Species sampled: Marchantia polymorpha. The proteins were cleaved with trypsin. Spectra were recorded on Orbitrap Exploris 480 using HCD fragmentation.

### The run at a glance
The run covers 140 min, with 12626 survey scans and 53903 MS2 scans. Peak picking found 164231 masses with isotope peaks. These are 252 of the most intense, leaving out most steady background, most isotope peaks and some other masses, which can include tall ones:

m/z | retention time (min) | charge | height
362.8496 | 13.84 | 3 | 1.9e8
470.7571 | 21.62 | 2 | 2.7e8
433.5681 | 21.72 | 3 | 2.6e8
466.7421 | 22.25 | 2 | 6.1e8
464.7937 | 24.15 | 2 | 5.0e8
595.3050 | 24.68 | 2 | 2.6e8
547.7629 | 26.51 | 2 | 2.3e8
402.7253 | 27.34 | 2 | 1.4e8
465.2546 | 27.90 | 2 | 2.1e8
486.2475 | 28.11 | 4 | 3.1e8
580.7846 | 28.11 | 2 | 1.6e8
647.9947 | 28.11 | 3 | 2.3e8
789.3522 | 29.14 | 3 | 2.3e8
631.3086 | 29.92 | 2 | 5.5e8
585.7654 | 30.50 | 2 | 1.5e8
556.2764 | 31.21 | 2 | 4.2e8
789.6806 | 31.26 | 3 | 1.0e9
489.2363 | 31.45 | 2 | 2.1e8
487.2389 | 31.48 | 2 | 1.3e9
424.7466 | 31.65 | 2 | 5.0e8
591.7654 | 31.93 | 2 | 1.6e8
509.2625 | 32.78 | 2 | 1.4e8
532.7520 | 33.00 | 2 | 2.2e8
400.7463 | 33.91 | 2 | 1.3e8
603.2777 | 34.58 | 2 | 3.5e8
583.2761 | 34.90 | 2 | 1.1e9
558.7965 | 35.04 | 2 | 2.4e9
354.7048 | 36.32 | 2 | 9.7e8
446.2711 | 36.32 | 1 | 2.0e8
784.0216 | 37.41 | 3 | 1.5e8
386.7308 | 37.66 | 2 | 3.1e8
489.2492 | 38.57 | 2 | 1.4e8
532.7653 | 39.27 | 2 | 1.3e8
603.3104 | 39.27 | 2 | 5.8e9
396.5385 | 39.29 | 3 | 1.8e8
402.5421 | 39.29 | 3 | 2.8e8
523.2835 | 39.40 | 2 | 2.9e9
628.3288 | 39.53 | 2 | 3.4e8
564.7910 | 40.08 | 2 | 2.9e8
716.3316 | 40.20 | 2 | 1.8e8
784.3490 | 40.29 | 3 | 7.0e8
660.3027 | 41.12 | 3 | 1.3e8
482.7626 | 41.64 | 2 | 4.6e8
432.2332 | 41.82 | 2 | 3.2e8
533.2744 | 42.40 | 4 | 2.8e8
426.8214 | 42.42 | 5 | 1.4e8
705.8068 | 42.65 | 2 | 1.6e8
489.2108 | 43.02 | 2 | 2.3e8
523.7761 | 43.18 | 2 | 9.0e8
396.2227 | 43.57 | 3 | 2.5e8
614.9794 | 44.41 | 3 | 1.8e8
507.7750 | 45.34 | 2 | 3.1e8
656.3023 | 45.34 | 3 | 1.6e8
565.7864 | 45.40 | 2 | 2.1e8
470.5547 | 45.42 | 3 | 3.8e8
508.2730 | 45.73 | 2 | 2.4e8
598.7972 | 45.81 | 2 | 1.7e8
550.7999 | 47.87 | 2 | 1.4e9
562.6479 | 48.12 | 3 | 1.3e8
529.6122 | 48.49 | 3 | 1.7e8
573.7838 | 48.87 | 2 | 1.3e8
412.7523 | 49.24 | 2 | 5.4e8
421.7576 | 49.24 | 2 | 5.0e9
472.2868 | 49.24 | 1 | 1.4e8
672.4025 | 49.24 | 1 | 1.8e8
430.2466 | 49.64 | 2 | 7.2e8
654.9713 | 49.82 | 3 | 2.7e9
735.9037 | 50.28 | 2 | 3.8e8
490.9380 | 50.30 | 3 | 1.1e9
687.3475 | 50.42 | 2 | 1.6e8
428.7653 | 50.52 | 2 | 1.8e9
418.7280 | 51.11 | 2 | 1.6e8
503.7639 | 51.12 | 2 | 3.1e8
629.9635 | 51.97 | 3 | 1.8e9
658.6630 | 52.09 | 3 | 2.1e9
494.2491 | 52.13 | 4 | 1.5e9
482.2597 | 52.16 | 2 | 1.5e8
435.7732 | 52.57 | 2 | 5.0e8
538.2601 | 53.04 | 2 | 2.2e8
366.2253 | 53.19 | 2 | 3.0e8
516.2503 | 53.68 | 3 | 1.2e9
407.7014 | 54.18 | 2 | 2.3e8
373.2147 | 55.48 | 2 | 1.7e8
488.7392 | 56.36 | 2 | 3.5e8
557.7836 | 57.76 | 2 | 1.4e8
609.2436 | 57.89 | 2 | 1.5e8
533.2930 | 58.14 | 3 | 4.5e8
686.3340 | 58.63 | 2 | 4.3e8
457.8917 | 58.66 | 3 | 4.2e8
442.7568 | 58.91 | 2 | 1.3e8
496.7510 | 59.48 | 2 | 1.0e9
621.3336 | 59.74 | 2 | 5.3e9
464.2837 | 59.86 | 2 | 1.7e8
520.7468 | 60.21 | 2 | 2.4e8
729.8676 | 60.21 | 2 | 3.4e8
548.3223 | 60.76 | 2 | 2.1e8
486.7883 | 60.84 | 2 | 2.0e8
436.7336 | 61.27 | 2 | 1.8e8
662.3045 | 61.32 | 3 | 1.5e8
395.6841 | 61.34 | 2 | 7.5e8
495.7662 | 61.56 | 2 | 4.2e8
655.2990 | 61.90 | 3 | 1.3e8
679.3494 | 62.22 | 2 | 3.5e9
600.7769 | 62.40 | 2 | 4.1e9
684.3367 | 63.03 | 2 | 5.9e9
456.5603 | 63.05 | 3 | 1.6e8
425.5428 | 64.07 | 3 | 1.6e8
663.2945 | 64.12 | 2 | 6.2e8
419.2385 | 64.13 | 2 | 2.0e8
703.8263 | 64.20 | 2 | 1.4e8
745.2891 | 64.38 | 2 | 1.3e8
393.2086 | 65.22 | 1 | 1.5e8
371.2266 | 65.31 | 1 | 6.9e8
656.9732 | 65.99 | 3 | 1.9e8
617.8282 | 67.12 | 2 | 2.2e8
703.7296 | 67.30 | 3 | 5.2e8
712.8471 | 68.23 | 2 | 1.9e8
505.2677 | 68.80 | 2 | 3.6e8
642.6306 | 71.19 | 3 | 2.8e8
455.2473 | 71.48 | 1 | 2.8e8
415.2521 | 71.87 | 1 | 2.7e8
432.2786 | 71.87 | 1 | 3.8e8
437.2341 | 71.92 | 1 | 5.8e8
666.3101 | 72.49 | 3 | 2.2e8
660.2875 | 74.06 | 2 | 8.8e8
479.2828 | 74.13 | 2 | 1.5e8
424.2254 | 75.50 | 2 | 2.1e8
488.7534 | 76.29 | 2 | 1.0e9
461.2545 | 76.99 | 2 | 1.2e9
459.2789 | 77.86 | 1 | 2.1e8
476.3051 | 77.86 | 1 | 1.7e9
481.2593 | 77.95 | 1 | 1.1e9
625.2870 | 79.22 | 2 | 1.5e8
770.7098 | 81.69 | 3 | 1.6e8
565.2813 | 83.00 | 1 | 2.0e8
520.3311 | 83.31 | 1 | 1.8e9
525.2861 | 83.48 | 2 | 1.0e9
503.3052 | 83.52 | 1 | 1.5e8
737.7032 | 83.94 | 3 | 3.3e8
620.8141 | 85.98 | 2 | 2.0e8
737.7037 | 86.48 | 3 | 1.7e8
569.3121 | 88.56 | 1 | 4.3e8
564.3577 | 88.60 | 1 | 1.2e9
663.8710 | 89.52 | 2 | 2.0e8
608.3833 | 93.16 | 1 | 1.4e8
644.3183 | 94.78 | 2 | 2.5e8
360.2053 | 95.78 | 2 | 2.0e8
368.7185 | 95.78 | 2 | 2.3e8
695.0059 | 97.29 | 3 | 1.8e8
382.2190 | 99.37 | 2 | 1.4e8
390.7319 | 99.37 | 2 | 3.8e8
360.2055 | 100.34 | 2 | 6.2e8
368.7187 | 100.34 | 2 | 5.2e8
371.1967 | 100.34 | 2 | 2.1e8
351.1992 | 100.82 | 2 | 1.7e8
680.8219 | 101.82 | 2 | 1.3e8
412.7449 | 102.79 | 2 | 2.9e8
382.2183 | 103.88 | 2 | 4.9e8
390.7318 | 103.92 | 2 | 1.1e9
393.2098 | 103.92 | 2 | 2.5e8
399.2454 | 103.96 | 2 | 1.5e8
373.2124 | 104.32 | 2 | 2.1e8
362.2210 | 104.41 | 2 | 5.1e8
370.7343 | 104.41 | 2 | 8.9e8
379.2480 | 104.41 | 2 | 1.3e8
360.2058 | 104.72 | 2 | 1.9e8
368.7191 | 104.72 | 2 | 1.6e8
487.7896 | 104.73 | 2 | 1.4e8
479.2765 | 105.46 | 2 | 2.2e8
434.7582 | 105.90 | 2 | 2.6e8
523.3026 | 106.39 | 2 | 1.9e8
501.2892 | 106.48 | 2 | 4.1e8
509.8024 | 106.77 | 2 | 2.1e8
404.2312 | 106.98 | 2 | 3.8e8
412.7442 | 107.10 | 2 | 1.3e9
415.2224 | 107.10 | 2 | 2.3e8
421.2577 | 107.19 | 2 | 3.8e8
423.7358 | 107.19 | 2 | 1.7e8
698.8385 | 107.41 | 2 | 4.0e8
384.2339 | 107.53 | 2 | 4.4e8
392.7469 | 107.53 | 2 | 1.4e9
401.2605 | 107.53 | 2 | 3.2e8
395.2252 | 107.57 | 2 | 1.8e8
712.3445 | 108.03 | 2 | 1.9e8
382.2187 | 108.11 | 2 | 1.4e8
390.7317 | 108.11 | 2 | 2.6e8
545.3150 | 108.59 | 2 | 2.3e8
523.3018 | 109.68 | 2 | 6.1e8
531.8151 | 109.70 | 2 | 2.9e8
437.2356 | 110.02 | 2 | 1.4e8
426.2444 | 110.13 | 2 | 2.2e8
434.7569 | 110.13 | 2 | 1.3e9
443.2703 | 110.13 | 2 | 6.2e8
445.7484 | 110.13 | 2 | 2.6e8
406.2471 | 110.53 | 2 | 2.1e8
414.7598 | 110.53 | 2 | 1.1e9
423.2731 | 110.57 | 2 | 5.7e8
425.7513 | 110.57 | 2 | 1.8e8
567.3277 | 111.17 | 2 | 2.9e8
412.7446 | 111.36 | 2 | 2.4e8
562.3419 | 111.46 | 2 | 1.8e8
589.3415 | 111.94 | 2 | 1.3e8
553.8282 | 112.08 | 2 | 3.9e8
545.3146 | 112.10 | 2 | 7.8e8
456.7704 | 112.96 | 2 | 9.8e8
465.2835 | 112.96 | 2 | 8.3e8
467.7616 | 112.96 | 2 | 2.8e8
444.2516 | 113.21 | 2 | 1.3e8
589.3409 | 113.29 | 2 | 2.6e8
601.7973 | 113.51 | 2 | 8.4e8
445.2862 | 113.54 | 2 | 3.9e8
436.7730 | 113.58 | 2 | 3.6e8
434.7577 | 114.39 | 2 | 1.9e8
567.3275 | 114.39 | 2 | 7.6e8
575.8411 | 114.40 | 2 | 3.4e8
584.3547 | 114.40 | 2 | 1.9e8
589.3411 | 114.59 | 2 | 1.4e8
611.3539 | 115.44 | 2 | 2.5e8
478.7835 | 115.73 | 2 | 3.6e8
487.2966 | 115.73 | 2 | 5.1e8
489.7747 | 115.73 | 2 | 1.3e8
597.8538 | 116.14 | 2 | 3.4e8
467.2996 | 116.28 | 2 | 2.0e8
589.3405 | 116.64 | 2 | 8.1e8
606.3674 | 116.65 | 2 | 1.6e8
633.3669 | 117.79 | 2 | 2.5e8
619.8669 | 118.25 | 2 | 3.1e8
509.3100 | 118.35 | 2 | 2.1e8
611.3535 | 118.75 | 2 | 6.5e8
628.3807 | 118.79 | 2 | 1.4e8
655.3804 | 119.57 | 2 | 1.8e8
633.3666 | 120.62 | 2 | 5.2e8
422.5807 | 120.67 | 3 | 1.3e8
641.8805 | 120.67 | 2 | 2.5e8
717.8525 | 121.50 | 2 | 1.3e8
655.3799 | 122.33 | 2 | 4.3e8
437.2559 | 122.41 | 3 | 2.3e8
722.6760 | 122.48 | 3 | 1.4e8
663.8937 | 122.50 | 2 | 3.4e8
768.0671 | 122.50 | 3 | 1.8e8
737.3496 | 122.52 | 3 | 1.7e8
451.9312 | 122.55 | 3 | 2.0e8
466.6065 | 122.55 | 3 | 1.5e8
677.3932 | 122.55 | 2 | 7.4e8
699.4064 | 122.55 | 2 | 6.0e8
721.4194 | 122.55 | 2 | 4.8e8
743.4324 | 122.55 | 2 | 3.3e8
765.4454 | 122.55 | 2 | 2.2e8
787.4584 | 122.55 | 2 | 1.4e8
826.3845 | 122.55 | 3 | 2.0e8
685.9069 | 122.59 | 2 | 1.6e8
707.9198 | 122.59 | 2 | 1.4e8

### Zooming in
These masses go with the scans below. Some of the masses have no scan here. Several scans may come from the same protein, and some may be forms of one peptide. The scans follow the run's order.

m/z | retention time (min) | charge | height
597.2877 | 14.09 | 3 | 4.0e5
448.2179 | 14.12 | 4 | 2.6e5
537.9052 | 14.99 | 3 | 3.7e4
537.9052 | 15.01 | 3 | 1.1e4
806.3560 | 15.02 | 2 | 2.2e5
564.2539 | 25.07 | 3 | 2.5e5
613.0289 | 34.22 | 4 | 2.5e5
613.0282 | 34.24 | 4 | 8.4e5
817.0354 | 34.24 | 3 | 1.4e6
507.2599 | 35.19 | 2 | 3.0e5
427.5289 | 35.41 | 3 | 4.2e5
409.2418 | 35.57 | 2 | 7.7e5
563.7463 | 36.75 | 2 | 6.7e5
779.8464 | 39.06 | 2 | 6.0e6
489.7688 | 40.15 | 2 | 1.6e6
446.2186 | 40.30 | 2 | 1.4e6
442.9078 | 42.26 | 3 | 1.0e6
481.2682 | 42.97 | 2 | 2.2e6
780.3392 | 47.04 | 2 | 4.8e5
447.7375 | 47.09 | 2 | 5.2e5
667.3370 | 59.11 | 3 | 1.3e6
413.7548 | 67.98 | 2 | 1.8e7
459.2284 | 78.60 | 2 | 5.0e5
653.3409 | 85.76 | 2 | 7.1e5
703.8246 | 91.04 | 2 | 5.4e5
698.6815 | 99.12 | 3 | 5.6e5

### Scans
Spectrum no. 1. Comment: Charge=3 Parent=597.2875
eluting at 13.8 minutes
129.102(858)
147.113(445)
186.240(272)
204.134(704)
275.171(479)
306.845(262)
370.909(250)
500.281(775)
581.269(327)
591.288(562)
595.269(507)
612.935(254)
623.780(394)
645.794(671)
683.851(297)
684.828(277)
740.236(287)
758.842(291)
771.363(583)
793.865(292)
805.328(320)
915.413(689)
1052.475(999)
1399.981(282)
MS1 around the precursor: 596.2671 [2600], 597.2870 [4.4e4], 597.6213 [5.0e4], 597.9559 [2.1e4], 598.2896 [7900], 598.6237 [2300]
Sequences that fit:
1) SVRPESN[+0.9840]GSHHTPQAGK (confidence 95%)
Source protein: non-specific serine/threonine protein kinase (Mp_3g17970, A0AAF6B215)
Peak assignments:
y1	147.113
y2	204.134
y3	275.171
y5	500.281
b7	771.363
b9	915.413
b10	1052.475
b11(2+)	595.269
b12(2+)	645.794
b15(2+)	793.865
y1-H2O	129.102
precursor-H2O(3+)	591.288

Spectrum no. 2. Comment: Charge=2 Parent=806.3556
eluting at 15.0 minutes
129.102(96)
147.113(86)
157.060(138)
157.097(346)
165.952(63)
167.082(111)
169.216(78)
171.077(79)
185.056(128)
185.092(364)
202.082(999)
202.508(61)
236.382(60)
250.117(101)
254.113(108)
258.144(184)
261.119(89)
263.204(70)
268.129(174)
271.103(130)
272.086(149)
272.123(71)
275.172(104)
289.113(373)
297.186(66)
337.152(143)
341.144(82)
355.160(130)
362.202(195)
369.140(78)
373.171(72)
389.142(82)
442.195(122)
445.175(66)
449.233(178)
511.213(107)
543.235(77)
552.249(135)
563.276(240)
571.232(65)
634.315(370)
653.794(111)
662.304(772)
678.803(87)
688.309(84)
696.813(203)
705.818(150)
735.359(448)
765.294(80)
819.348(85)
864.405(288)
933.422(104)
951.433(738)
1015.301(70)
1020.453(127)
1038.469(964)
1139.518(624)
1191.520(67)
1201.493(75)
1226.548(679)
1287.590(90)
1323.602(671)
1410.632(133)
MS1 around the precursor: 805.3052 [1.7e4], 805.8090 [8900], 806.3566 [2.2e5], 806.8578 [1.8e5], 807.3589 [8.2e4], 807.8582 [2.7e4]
Sequences that fit:
1) SNSPSTSSETANSSQK (confidence 99%)
Source protein: non-specific serine/threonine protein kinase (Mp_3g17970, A0AAF6B215)
Peak assignments:
y1	147.113
y2	275.172
y3	362.202
y4	449.233
y5	563.276
y6	634.315
y7	735.359
y8	864.405
y9	951.433
y10	1038.469
y11	1139.518
y12	1226.548
y13	1323.602
y13(2+)	662.304
y14	1410.632
y14(2+)	705.818
b2	202.082
b3	289.113
y1-H2O	129.102
y2-NH3	258.144
y9-H2O	933.422
y10-H2O	1020.453
y13-NH3(2+)	653.794
y14-H2O(2+)	696.813
b2-NH3	185.056
b3-H2O	271.103
b3-NH3	272.086
b4-NH3	369.140
a3	261.119
SP-CO internal	157.097
SP-H2O internal	167.082
SP internal	185.092
SPS-H2O internal	254.113
SPS internal	272.123
SPST internal	373.171

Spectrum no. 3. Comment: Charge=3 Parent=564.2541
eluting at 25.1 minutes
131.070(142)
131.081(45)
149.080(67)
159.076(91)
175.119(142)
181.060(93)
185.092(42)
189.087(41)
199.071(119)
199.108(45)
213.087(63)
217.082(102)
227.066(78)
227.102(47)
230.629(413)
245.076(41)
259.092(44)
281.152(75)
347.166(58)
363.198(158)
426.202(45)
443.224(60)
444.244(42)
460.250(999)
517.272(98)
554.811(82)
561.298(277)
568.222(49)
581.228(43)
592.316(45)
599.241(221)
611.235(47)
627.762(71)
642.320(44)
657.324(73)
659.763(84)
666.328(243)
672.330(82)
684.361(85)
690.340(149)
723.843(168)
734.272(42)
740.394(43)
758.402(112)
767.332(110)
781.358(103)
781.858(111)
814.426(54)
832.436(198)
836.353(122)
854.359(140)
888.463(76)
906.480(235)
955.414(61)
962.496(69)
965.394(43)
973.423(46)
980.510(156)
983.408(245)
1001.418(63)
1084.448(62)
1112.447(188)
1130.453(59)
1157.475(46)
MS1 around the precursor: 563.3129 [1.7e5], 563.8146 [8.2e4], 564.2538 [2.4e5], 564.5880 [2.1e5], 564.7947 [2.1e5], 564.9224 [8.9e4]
Sequences that fit:
1) EDDTRPASEETPSTR (confidence 99%)
Source protein: non-specific serine/threonine protein kinase (Mp_3g17970, A0AAF6B215)
Peak assignments:
y1	175.119
y3	363.198
y4	460.250
y4(2+)	230.629
y5	561.298
y5(2+)	281.152
y6	690.340
y12(2+)	666.328
y13(2+)	723.843
y14(2+)	781.358
b2	245.076
b9	1001.418
b10	1130.453
y4-NH3	443.224
y6-H2O	672.330
y12-H2O(2+)	657.324
b2-H2O	227.066
b5-H2O	599.241
b7-H2O	767.332
b8-H2O	854.359
b9-H2O	983.408
b10-H2O	1112.447
a2	217.082
a9	973.423
AS-CO internal	131.081
AS internal	159.076
PS internal	185.092
ST internal	189.087
TP internal	199.108
EE internal	259.092
y14(2+)+i	781.858

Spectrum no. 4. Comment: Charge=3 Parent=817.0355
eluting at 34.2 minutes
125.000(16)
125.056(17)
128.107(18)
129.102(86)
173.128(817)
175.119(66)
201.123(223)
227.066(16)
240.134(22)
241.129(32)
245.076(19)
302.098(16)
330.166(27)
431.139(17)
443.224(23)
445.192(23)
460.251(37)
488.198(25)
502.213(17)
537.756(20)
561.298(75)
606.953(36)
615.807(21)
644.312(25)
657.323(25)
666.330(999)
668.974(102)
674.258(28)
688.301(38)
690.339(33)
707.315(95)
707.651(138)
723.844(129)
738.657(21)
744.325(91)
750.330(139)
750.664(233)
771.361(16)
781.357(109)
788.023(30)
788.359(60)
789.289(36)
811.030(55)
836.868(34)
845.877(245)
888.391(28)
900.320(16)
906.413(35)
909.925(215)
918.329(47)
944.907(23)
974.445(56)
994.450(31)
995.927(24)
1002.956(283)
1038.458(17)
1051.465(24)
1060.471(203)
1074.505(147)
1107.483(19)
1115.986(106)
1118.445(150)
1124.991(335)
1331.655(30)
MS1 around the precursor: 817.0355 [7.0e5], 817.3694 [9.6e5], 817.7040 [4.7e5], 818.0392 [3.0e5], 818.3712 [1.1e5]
Relative to scan 3, this peptide measures about 758.34 Da heavier. Recurring here: scan 3's y1, y4, y5, y6, y12(2+), y13(2+) and y14(2+).
Sequences that fit:
1) SIEDGEKEDDTRPASEETPSTR (confidence 99%)
Source protein: non-specific serine/threonine protein kinase (Mp_3g17970, A0AAF6B215)
Peak assignments:
y1	175.119
y4	460.251
y5	561.298
y6	690.339
y8	906.413
y10	1074.505
y10(2+)	537.756
y11(2+)	615.807
y12	1331.655
y12(2+)	666.330
y13(2+)	723.844
y14(2+)	781.357
y15(2+)	845.877
y16(2+)	909.925
y17(2+)	974.445
y18(2+)	1002.956
y19(2+)	1060.471
y19(3+)	707.315
y20(2+)	1124.991
y20(3+)	750.330
y21(3+)	788.023
b2	201.123
b3	330.166
b4	445.192
b5	502.213
b8	888.391
b10	1118.445
b12(2+)	688.301
b17(2+)	944.907
y4-NH3	443.224
y12-H2O(2+)	657.323
y15-H2O(2+)	836.868
y18-NH3(2+)	994.450
y19-H2O(2+)	1051.465
y20-H2O(2+)	1115.986
a2	173.128
precursor-H2O(3+)	811.030
ED-H2O internal	227.066
ED internal	245.076
EDG internal	302.098
EDGE internal	431.139
KEDD internal	488.198
y19(3+)+i	707.651
y20(3+)+i	750.664
y21(3+)+i	788.359

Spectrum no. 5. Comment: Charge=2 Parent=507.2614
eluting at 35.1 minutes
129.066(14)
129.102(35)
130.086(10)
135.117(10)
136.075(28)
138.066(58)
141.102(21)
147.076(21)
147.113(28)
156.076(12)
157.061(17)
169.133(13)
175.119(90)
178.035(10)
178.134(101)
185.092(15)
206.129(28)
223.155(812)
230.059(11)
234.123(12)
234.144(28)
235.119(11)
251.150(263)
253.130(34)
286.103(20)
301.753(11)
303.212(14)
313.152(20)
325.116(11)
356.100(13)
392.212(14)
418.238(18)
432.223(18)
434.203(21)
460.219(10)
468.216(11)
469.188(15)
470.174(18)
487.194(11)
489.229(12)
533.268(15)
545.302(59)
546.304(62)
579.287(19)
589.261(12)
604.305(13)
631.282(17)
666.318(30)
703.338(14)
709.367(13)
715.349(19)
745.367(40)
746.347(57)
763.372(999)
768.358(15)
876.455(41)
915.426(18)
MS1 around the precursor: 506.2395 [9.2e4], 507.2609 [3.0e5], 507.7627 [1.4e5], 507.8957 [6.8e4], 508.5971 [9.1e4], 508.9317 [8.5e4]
Sequences that fit:
1) HIPSGAFER (confidence 99%)
Source protein: non-specific serine/threonine protein kinase (Mp_3g17970, A0AAF6B215)
Peak assignments:
y1	175.119
y5	579.287
y6	666.318
y7	763.372
y8	876.455
b2	251.150
y3-NH3	434.203
y7-H2O	745.367
y7-NH3	746.347
a2	223.155
GA internal	129.066
PS internal	185.092
PSGA internal	313.152
PSGAF internal	460.219
PSGAFE internal	589.261

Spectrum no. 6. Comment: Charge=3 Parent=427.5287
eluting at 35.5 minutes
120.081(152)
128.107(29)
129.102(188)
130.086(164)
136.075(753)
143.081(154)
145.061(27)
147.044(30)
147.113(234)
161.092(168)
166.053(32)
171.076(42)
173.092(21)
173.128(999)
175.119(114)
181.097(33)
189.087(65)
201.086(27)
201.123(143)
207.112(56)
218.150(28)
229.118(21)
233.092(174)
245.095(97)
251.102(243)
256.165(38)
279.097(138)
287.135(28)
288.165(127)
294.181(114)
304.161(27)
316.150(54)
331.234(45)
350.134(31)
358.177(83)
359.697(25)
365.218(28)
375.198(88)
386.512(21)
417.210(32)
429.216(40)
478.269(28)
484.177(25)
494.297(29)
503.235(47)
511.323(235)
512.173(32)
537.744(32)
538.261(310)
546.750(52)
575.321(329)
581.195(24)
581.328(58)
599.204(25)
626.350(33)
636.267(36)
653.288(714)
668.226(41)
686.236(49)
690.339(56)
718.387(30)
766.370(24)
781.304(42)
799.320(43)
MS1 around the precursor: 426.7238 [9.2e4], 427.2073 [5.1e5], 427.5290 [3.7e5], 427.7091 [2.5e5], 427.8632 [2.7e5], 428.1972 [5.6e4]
Sequences that fit:
1) STSGDDHSSLFK (confidence 99%)
Source protein: Elongation factor-like 1 (Mp_5g09030, A0AAF6BGG5)
Peak assignments:
y1	147.113
y2	294.181
y4	494.297
y5	581.328
y6	718.387
y6(2+)	359.697
y7(2+)	417.210
y9(2+)	503.235
y10(2+)	546.750
b2	189.087
y1-H2O	129.102
y1-NH3	130.086
y10-H2O(2+)	537.744
b2-H2O	171.076
a2	161.092
Imm-F	120.081

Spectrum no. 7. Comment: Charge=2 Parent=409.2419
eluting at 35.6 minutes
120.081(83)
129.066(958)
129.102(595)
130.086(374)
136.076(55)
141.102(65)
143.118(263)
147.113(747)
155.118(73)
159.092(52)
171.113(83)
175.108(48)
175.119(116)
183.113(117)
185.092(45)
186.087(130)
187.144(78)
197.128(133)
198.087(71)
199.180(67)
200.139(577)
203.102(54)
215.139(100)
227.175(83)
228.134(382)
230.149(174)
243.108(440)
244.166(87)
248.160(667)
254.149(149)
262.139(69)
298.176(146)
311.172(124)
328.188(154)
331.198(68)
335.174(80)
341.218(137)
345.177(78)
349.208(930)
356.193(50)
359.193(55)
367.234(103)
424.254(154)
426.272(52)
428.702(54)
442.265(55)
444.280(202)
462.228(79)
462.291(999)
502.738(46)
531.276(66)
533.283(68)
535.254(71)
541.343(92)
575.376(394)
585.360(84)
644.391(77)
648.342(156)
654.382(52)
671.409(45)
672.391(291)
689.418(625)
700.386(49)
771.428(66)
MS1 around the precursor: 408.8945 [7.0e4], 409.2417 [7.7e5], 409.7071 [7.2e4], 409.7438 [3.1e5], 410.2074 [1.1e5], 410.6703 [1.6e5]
Sequences that fit:
1) GANILTTK (confidence 99%)
Source protein: non-specific serine/threonine protein kinase (Mp_3g17970, A0AAF6B215)
Peak assignments:
y1	147.113
y2	248.160
y3	349.208
y4	462.291
y5	575.376
y6	689.418
b2	129.066
b3	243.108
b4	356.193
y1-H2O	129.102
y1-NH3	130.086
y2-H2O	230.149
y3-H2O	331.198
y4-H2O	444.280
y6-H2O	671.409
y6-NH3	672.391
TT-CO internal	175.108
TT-H2O internal	185.092
AN internal	186.087
LT-CO internal	187.144
LT-H2O internal	197.128
IL-CO internal	199.180
NI-CO internal	200.139
TT internal	203.102
LT internal	215.139
IL internal	227.175
NI internal	228.134
NIL internal	341.218
NILT internal	442.265

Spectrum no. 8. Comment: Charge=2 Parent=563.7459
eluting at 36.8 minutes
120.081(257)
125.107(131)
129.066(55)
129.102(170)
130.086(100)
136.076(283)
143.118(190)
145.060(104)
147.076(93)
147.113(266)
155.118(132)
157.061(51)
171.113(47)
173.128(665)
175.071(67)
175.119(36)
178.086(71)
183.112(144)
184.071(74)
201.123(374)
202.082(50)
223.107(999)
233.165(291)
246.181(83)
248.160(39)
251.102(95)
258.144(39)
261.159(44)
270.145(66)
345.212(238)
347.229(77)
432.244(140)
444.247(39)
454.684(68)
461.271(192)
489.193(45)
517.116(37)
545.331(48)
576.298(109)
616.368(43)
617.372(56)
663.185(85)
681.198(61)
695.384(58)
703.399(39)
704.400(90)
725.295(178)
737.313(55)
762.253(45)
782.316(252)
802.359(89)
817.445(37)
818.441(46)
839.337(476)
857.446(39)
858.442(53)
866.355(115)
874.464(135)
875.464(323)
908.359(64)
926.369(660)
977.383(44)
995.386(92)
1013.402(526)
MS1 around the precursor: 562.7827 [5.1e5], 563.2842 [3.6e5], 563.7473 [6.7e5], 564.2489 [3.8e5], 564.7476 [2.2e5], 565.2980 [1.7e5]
Sequences that fit:
1) LSSGGC[+45.9877]DNTVK (confidence 99%)
Source protein: Anaphase-promoting complex subunit 4 WD40 domain-containing protein (Mp_4g02570, A0AAF6B5J9)
Peak assignments:
y1	147.113
y2	246.181
y3	347.229
y4	461.271
y5	576.298
y6	725.295
y7	782.316
y8	839.337
y9	926.369
y10	1013.402
b2	201.123
y1-H2O	129.102
y1-NH3	130.086
y4-NH3	444.247
y9-H2O	908.359
y9-H2O(2+)	454.684
y10-H2O	995.386
b2-H2O	183.112
b3-H2O	270.145
b8-H2O	762.253
a2	173.128
SG internal	145.060
SS-CO internal	147.076
SS-H2O internal	157.061
SS internal	175.071
SGG-H2O internal	184.071
SGG internal	202.082

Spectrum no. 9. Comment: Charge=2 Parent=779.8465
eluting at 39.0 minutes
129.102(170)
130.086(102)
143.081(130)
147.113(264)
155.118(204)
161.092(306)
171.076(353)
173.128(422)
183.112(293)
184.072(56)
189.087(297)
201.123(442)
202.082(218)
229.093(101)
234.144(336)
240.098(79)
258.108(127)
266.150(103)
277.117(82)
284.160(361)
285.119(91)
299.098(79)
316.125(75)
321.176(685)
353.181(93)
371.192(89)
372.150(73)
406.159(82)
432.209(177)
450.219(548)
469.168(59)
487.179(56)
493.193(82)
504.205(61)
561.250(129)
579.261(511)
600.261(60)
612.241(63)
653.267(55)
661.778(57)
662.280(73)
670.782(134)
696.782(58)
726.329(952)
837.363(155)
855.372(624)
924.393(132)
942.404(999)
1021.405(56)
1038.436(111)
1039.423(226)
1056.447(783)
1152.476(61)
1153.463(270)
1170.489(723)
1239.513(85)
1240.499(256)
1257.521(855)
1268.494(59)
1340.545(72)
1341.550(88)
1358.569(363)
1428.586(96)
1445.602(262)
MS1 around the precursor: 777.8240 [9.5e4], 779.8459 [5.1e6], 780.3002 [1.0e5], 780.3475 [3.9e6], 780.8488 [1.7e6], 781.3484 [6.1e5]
Sequences that fit:
1) LSTSNNSEFEESSK (confidence 99%)
Source protein: non-specific serine/threonine protein kinase (Mp_3g17970, A0AAF6B215)
Peak assignments:
y1	147.113
y2	234.144
y3	321.176
y4	450.219
y5	579.261
y6	726.329
y7	855.372
y8	942.404
y9	1056.447
y10	1170.489
y11	1257.521
y12	1358.569
y13	1445.602
b2	201.123
y1-H2O	129.102
y1-NH3	130.086
y4-H2O	432.209
y5-H2O	561.250
y7-H2O	837.363
y8-H2O	924.393
y9-H2O	1038.436
y9-NH3	1039.423
y10-H2O	1152.476
y10-NH3	1153.463
y11-H2O	1239.513
y11-NH3	1240.499
y12-NH3	1341.550
y12-H2O(2+)	670.782
y13-NH3	1428.586
b2-H2O	183.112
b3-H2O	284.160
b4-H2O	371.192
b6-NH3	600.261
a2	173.128
ST-CO internal	161.092
ST-H2O internal	171.076
SN-H2O internal	184.072
ST internal	189.087
SN internal	202.082
NN internal	229.093
EF internal	277.117
SNN internal	316.125
EFE internal	406.159
SEFE internal	493.193

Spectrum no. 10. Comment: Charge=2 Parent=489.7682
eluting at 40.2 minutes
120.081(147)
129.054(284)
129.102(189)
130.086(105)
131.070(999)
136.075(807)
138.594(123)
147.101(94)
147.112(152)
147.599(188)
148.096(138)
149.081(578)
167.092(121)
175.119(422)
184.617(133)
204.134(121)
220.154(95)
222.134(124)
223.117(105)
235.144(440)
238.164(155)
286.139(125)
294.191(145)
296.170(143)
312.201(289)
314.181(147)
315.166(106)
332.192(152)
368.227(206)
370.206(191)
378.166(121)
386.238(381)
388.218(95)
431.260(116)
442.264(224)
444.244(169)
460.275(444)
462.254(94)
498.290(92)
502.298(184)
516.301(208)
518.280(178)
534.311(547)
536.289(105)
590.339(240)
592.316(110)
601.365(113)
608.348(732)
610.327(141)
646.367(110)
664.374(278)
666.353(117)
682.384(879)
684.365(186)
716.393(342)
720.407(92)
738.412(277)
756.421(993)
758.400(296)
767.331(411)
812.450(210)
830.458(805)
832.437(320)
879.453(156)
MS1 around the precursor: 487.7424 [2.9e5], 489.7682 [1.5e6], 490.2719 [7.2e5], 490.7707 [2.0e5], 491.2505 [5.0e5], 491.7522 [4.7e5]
Sequences that fit:
1) VYDVAVQGK (confidence 90%)
Source protein: Elongation factor-like 1 (Mp_5g09030, A0AAF6BGG5)
Peak assignments:
y1	147.112
y2	204.134
y3	332.192
y4	431.260
y5	502.298
y6	601.365
y7	716.393
y8	879.453
b3	378.166
y1-H2O	129.102
y1-NH3	130.086
y3-H2O	314.181
y3-NH3	315.166
a2	235.144
Imm-Y	136.075

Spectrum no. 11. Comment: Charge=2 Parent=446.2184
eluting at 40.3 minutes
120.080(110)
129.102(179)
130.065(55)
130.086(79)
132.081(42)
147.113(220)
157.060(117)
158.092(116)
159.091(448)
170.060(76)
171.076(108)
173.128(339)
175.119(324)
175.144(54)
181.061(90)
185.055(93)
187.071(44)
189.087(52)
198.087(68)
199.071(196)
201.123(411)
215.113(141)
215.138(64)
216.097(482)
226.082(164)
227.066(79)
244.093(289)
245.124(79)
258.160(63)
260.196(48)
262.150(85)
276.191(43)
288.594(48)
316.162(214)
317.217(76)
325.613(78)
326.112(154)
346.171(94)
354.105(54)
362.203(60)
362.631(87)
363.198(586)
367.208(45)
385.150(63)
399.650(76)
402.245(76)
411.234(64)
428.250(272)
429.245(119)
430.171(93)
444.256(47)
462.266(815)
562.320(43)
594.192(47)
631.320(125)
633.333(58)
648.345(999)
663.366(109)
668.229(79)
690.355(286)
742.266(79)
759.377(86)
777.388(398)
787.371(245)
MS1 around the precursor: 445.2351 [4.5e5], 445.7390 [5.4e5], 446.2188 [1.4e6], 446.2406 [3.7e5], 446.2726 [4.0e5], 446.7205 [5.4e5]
Sequences that fit:
1) NEWVTSR (confidence 99%)
Source protein: non-specific serine/threonine protein kinase (Mp_3g17970, A0AAF6B215)
Peak assignments:
y1	175.119
y2	262.150
y3	363.198
y4	462.266
y5	648.345
y6	777.388
b2	244.093
b3	430.171
y1-NH3	158.092
y2-NH3	245.124
y3-NH3	346.171
y4-H2O	444.256
y5-NH3	631.320
y5-NH3(2+)	316.162
y6-H2O	759.377
b2-H2O	226.082
b2-NH3	227.066
a2	216.097
TS-H2O internal	171.076
VT-CO internal	173.128
TS internal	189.087
VT internal	201.123
Imm-W	159.091

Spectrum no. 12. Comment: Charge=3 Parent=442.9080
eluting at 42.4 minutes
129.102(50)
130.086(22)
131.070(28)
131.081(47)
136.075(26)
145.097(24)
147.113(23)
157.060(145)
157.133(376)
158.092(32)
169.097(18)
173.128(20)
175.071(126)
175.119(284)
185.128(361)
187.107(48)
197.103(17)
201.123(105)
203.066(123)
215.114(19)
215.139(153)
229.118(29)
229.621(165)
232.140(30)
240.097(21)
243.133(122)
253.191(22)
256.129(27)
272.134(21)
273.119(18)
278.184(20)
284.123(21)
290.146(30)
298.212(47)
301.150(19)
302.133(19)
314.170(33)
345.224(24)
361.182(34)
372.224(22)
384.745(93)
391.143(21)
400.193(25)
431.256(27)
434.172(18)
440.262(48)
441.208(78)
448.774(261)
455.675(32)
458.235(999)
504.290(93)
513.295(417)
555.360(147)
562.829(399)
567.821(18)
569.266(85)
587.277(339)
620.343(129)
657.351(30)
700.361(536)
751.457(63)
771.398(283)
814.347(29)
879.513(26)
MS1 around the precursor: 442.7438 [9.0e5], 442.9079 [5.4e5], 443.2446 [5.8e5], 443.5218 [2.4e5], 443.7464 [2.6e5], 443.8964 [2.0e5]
Sequences that fit:
1) SDVEQGRPLLGR (confidence 99%)
Source protein: non-specific serine/threonine protein kinase (Mp_3g17970, A0AAF6B215)
Peak assignments:
y1	175.119
y2	232.140
y3	345.224
y5	555.360
y5(2+)	278.184
y7(2+)	384.745
y8(2+)	448.774
y9(2+)	513.295
y10(2+)	562.829
y11(2+)	620.343
b2	203.066
b3	302.133
y1-NH3	158.092
y2-NH3	215.114
y7-NH3	751.457
y8-NH3	879.513
y8-NH3(2+)	440.262
y9-H2O(2+)	504.290
b3-H2O	284.123
a2	175.071

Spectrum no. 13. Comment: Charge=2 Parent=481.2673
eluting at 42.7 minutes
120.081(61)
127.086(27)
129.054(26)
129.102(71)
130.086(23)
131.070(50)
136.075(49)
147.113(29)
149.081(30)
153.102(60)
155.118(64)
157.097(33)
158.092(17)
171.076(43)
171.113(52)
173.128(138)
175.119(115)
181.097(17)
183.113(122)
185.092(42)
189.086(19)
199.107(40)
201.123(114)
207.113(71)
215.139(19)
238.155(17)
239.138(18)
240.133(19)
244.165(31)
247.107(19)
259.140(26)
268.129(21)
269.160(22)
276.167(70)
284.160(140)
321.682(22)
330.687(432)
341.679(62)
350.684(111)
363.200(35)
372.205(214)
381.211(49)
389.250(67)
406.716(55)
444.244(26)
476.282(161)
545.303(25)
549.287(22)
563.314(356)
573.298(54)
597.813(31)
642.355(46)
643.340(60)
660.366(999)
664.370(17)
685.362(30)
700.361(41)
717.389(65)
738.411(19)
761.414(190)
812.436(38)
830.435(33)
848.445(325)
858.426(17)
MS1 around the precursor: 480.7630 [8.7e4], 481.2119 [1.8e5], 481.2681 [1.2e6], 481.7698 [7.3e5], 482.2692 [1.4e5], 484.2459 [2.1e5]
Sequences that fit:
1) LSTPSSLTR (confidence 99%)
Source protein: non-specific serine/threonine protein kinase (Mp_3g17970, A0AAF6B215)
Peak assignments:
y1	175.119
y2	276.167
y3	389.250
y4	476.282
y5	563.314
y6	660.366
y6(2+)	330.687
y7	761.414
y7(2+)	381.211
y8	848.445
b2	201.123
y1-NH3	158.092
y2-NH3	259.140
y5-H2O	545.303
y6-H2O	642.355
y6-NH3	643.340
y6-H2O(2+)	321.682
y7-H2O(2+)	372.205
y8-H2O	830.435
b2-H2O	183.113
b3-H2O	284.160
a2	173.128
PS-CO internal	157.097
ST-H2O internal	171.076
TP-CO internal	171.113
TP-H2O internal	181.097
PS internal	185.092
ST internal	189.086
TP internal	199.107
LT internal	215.139

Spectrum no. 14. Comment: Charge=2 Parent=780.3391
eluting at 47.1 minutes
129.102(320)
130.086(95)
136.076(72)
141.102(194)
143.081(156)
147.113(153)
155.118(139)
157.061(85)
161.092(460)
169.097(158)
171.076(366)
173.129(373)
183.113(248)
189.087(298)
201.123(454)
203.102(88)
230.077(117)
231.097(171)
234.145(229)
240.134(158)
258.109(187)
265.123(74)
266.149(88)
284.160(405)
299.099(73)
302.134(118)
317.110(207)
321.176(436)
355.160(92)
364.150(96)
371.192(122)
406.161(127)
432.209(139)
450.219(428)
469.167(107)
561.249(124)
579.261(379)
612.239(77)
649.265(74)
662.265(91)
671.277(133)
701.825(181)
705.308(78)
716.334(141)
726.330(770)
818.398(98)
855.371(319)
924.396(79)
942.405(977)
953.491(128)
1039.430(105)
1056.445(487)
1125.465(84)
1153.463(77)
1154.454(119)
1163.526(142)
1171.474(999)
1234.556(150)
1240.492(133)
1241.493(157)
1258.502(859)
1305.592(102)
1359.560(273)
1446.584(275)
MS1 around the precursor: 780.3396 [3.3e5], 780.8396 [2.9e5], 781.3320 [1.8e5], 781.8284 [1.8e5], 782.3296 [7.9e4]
Compared with scan 9, this peptide measures about 0.99 Da heavier. The peaks in common include scan 9's y2, y3, y4, y5, y6, y7, y8 and y9. Moved by the same mass: that scan's y10 to 1171.474, y11 to 1258.502, y12 to 1359.560, y13 to 1446.584.
Sequences that fit:
1) LSTSN[+0.9840]NSEFEESSK (confidence 98%)
Source protein: non-specific serine/threonine protein kinase (Mp_3g17970, A0AAF6B215)
Peak assignments:
y1	147.113
y2	234.145
y3	321.176
y4	450.219
y5	579.261
y6	726.330
y7	855.371
y8	942.405
y9	1056.445
y10	1171.474
y11	1258.502
y12	1359.560
y13	1446.584
b2	201.123
b7	705.308
y1-H2O	129.102
y1-NH3	130.086
y4-H2O	432.209
y5-H2O	561.249
y8-H2O	924.396
y10-H2O	1153.463
y10-NH3	1154.454
y11-H2O	1240.492
y12-H2O(2+)	671.277
b2-H2O	183.113
b3-H2O	284.160
b4-H2O	371.192
a2	173.129
ST-CO internal	161.092
ST-H2O internal	171.076
ST internal	189.087
N[+0.9840]N internal	230.077
SN[+0.9840]N-H2O internal	299.099
SN[+0.9840]N internal	317.110
SEF internal	364.150
EFE internal	406.161
y11-H2O+i	1241.493

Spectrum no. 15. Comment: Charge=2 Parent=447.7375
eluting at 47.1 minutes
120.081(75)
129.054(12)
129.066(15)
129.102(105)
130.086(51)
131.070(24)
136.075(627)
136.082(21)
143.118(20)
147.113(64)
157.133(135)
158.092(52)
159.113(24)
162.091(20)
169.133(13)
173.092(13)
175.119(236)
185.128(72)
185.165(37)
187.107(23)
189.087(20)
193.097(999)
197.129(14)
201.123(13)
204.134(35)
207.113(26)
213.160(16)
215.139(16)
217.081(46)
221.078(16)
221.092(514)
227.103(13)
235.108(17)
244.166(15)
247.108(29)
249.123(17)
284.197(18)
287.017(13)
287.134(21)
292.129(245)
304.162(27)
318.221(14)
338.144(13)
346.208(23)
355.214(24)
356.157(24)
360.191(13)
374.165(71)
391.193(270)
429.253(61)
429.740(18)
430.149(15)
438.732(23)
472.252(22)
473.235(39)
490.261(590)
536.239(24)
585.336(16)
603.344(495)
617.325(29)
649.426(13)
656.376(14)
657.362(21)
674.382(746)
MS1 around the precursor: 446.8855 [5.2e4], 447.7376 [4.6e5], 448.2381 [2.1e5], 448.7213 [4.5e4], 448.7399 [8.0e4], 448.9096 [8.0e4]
Sequences that fit:
1) GYALVSER (confidence 99%)
Source protein: Elongation factor-like 1 (Mp_5g09030, A0AAF6BGG5)
Peak assignments:
y1	175.119
y2	304.162
y3	391.193
y4	490.261
y5	603.344
y6	674.382
b2	221.092
b3	292.129
y1-NH3	158.092
y2-NH3	287.134
y3-NH3	374.165
y4-H2O	472.252
y4-NH3	473.235
y5-H2O	585.336
y6-H2O	656.376
y6-NH3	657.362
a2	193.097
precursor-H2O(2+)	438.732
AL-CO internal	157.133
VS-CO internal	159.113
AL internal	185.128
LV-CO internal	185.165
VS internal	187.107
SE-CO internal	189.087
YA-CO internal	207.113
LV internal	213.160
SE internal	217.081
YA internal	235.108
ALV internal	284.197
Imm-Y	136.075

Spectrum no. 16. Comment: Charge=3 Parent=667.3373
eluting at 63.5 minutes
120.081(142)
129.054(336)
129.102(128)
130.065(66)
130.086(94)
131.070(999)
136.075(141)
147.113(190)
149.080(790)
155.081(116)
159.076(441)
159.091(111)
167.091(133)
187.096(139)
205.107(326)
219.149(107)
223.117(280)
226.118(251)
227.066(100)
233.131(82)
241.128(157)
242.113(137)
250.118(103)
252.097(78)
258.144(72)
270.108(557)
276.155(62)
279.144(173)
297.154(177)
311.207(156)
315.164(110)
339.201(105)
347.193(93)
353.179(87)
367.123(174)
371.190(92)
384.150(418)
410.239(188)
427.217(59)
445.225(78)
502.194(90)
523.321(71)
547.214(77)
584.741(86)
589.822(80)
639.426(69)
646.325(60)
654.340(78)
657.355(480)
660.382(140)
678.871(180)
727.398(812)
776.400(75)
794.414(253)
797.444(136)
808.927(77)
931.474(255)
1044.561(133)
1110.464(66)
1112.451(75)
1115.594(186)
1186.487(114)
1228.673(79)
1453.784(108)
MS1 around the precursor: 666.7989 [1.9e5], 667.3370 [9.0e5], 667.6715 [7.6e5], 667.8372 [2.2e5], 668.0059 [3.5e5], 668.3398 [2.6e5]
Sequences that fit: no reliable match

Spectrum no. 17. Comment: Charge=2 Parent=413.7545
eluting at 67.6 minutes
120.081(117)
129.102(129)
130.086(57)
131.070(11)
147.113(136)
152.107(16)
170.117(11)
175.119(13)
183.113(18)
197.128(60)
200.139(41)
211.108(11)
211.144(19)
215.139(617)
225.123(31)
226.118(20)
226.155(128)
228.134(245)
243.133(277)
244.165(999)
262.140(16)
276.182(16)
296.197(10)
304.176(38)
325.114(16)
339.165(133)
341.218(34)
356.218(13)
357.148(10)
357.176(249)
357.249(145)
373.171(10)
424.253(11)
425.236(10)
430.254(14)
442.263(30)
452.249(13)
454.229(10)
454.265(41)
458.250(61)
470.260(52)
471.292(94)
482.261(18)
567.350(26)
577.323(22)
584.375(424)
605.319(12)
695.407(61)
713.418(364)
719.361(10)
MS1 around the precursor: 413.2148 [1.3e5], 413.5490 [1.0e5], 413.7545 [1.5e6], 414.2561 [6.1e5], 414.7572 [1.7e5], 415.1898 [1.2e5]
Sequences that fit:
1) EILNPIK (confidence 40%)
2) IELNPIK (confidence 10%)
3) EILNIPK (confidence 5%)
Source protein: Glycosyltransferase (AXG93_1403s1010, A0A176VGQ3), if the peptide is right
Peak assignments for the leading candidate:
y1	147.113
y3	357.249
y4	471.292
y5	584.375
b2	243.133
b3	356.218
b4	470.260
y1-H2O	129.102
y1-NH3	130.086
y4-NH3	454.265
y5-NH3	567.350
b2-H2O	225.123
b4-H2O	452.249
a2	215.139
a4	442.263
ILN internal	341.218

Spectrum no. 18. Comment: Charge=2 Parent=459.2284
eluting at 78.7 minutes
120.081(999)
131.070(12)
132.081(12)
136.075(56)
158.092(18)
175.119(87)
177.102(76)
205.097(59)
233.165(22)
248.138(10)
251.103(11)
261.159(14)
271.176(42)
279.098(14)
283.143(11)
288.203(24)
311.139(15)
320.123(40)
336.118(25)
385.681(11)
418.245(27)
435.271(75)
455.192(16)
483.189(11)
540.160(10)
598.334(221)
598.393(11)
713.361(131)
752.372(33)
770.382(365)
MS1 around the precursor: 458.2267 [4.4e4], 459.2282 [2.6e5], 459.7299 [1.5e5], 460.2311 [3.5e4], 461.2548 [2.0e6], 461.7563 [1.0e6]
Sequences that fit:
1) FGDYFIR (confidence 99%)
Source protein: Eukaryotic translation initiation factor 3 subunit L (AXG93_246s1010, A0A176WAH9)
Peak assignments:
y1	175.119
y2	288.203
y3	435.271
y4	598.334
y5	713.361
y6	770.382
b2	205.097
b3	320.123
b4	483.189
y1-NH3	158.092
y2-NH3	271.176
y3-NH3	418.245
y6-H2O	752.372
a2	177.102
a4	455.192
FI-CO internal	233.165
DY-CO internal	251.103
FI internal	261.159
DY internal	279.098
YF-CO internal	283.143
YF internal	311.139
GDY internal	336.118
Imm-F	120.081
Imm-Y	136.075

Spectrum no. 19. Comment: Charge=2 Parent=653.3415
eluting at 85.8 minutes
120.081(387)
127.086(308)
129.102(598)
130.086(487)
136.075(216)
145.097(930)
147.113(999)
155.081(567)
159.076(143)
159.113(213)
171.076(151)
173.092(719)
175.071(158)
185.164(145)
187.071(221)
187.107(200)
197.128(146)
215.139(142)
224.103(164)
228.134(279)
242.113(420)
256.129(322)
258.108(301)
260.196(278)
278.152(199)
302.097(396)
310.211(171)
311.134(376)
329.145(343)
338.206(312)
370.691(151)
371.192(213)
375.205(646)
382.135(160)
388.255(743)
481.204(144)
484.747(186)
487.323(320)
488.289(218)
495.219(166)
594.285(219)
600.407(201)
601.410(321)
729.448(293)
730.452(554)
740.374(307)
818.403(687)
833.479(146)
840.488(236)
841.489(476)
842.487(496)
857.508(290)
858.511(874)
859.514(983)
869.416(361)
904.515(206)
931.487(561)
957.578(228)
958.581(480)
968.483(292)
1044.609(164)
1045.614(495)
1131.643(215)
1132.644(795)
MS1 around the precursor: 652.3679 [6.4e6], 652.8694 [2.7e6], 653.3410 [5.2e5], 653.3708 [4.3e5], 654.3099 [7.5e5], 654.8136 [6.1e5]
Sequences that fit:
1) [-17.0265]-QLIVEHDLPMK (confidence 90%)
Source protein: non-specific serine/threonine protein kinase (Mp_3g17970, A0AAF6B215)
Peak assignments:
y1	147.113
y2	278.152
y3	375.205
y4	488.289
y6	740.374
y6(2+)	370.691
y7	869.416
y8	968.483
y8(2+)	484.747
b3	338.206
b7	818.403
b8	931.487
y1-H2O	129.102
y1-NH3	130.086
a2	197.128
a3	310.211
EHD internal	382.135
VEHD internal	481.204
EHDL internal	495.219
Apparently also in the isolation window: ATSSVQELVGALK [z=2] - b2 173.092, y2 260.196, y4 388.255, y5 487.323, y6 600.407, y7 729.448, y8 857.508

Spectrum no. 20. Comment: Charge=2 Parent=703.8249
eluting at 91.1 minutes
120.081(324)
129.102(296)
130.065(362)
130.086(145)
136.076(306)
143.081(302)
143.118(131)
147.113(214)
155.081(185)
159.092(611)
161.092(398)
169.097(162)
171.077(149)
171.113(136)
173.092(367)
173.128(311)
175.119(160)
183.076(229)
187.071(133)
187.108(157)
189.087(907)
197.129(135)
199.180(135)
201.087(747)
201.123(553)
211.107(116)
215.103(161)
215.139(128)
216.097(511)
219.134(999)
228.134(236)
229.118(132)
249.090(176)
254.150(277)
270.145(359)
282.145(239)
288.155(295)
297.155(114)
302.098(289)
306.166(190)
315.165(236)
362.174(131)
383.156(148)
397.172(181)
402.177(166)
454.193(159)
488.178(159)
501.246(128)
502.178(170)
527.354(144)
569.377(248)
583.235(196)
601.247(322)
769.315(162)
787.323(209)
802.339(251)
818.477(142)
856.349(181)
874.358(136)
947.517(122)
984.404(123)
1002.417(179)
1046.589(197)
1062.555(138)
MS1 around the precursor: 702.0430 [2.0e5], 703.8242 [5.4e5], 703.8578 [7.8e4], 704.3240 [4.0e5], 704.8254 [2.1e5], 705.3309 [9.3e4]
Sequences that fit:
1) EAVDGEWSQVSTV (confidence 98%)
Source protein: Anaphase-promoting complex subunit 4 WD40 domain-containing protein (Mp_4g02570, A0AAF6B5J9)
Peak assignments:
y2	219.134
y3	306.166
b2	201.087
b6	601.247
b7	787.323
b8	874.358
b9	1002.417
y2-H2O	201.123
y3-H2O	288.155
b2-H2O	183.076
b3-H2O	282.145
b4-H2O	397.172
b5-H2O	454.193
b6-H2O	583.235
b7-H2O	769.315
b8-H2O	856.349
b9-H2O	984.404
a2	173.092
SQV-H2O internal	297.155
DGE internal	302.098
SQV internal	315.165
WSQ internal	402.177
DGEW internal	488.178
WSQV internal	501.246
Imm-W	159.092

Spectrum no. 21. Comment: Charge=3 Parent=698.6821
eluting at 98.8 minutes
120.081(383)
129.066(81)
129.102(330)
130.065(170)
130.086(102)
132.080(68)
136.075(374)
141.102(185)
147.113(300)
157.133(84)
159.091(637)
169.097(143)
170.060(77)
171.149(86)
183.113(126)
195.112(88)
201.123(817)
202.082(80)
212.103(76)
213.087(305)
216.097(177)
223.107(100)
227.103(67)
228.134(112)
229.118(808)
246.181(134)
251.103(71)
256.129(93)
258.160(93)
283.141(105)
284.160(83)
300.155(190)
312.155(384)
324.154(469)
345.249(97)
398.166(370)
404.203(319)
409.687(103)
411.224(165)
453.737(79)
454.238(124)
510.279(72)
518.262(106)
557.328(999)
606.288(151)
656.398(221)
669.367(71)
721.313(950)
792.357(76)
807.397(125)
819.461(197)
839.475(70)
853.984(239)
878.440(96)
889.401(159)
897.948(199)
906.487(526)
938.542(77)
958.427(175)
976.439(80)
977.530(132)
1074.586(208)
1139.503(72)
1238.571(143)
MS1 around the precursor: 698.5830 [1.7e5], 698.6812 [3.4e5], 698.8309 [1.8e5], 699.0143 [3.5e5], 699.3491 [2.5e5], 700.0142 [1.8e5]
Sequences that fit:
1) DLAPPEPGQDPASYVPDVVK (confidence 99%)
Source protein: Eukaryotic translation initiation factor 3 subunit L (AXG93_246s1010, A0A176WAH9)
Peak assignments:
y1	147.113
y2	246.181
y3	345.249
y5	557.328
y6	656.398
y7	819.461
y8	906.487
y9	977.530
y10	1074.586
y17(2+)	897.948
b2	229.118
b3	300.155
y1-H2O	129.102
y1-NH3	130.086
a2	201.123
PAS internal	256.129
PGQ internal	283.141
VPD internal	312.155
PPE internal	324.154
PGQD internal	398.166
VPDV internal	411.224
PASYV internal	518.262
PPEPGQ internal	606.288
Imm-Y	136.075

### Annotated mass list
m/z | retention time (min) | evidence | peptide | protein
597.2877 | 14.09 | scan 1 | SVRPESN[+0.9840]GSHHTPQAGK | non-specific serine/threonine protein kinase (A0AAF6B215)
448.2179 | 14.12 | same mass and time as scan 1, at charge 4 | SVRPESN[+0.9840]GSHHTPQAGK | non-specific serine/threonine protein kinase (A0AAF6B215)
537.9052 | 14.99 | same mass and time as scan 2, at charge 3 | SNSPSTSSETANSSQK | non-specific serine/threonine protein kinase (A0AAF6B215)
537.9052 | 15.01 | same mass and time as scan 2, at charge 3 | SNSPSTSSETANSSQK | non-specific serine/threonine protein kinase (A0AAF6B215)
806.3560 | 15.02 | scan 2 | SNSPSTSSETANSSQK | non-specific serine/threonine protein kinase (A0AAF6B215)
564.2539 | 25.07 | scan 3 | EDDTRPASEETPSTR | non-specific serine/threonine protein kinase (A0AAF6B215)
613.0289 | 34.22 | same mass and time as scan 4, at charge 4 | SIEDGEKEDDTRPASEETPSTR | non-specific serine/threonine protein kinase (A0AAF6B215)
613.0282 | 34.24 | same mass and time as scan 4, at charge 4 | SIEDGEKEDDTRPASEETPSTR | non-specific serine/threonine protein kinase (A0AAF6B215)
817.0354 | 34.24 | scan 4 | SIEDGEKEDDTRPASEETPSTR | non-specific serine/threonine protein kinase (A0AAF6B215)
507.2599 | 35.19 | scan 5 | HIPSGAFER | non-specific serine/threonine protein kinase (A0AAF6B215)
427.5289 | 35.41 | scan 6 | STSGDDHSSLFK | Elongation factor-like 1 (A0AAF6BGG5)
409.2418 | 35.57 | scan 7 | GANILTTK | non-specific serine/threonine protein kinase (A0AAF6B215)
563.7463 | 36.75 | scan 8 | LSSGGC[+45.9877]DNTVK | Anaphase-promoting complex subunit 4 WD40 domain-containing protein (A0AAF6B5J9)
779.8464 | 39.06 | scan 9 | LSTSNNSEFEESSK | non-specific serine/threonine protein kinase (A0AAF6B215)
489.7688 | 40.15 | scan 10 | VYDVAVQGK | Elongation factor-like 1 (A0AAF6BGG5)
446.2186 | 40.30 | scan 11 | NEWVTSR | non-specific serine/threonine protein kinase (A0AAF6B215)
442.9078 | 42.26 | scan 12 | SDVEQGRPLLGR | non-specific serine/threonine protein kinase (A0AAF6B215)
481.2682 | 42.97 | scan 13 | LSTPSSLTR | non-specific serine/threonine protein kinase (A0AAF6B215)
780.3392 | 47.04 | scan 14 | LSTSN[+0.9840]NSEFEESSK | non-specific serine/threonine protein kinase (A0AAF6B215)
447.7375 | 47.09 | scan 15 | GYALVSER | Elongation factor-like 1 (A0AAF6BGG5)
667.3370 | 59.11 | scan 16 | no label | -
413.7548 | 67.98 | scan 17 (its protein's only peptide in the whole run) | EILNPIK (only a guess) | Glycosyltransferase (A0A176VGQ3), if the peptide is right (rests on one peptide)
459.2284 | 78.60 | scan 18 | FGDYFIR | Eukaryotic translation initiation factor 3 subunit L (A0A176WAH9)
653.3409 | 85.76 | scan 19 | [-17.0265]-QLIVEHDLPMK | non-specific serine/threonine protein kinase (A0AAF6B215)
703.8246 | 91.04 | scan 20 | EAVDGEWSQVSTV | Anaphase-promoting complex subunit 4 WD40 domain-containing protein (A0AAF6B5J9)
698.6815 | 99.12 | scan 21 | DLAPPEPGQDPASYVPDVVK | Eukaryotic translation initiation factor 3 subunit L (A0A176WAH9)

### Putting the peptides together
- Scans 1, 2, 3, 4, 5, 7, 9, 11, 12, 13, 14 and 19: 11 peptides of non-specific serine/threonine protein kinase (Mp_3g17970, A0AAF6B215). These scans cover residues 147-154, 306-327, 340-355, 396-409, 451-457, 493-518, 976-987, 1037-1045 and 1455-1465 of its 1503 residues.
- Scans 6, 10 and 15: 3 peptides of Elongation factor-like 1 (Mp_5g09030, A0AAF6BGG5). These scans cover residues 281-289, 777-784 and 795-806 of its 1041 residues.
- Scans 8 and 20: 2 peptides of Anaphase-promoting complex subunit 4 WD40 domain-containing protein (Mp_4g02570, A0AAF6B5J9). These scans cover residues 183-193 and 292-304 of its 304 residues.
- Scans 18 and 21: 2 peptides of Eukaryotic translation initiation factor 3 subunit L (AXG93_246s1010, A0A176WAH9). These scans cover residues 77-96 and 555-561 of its 579 residues.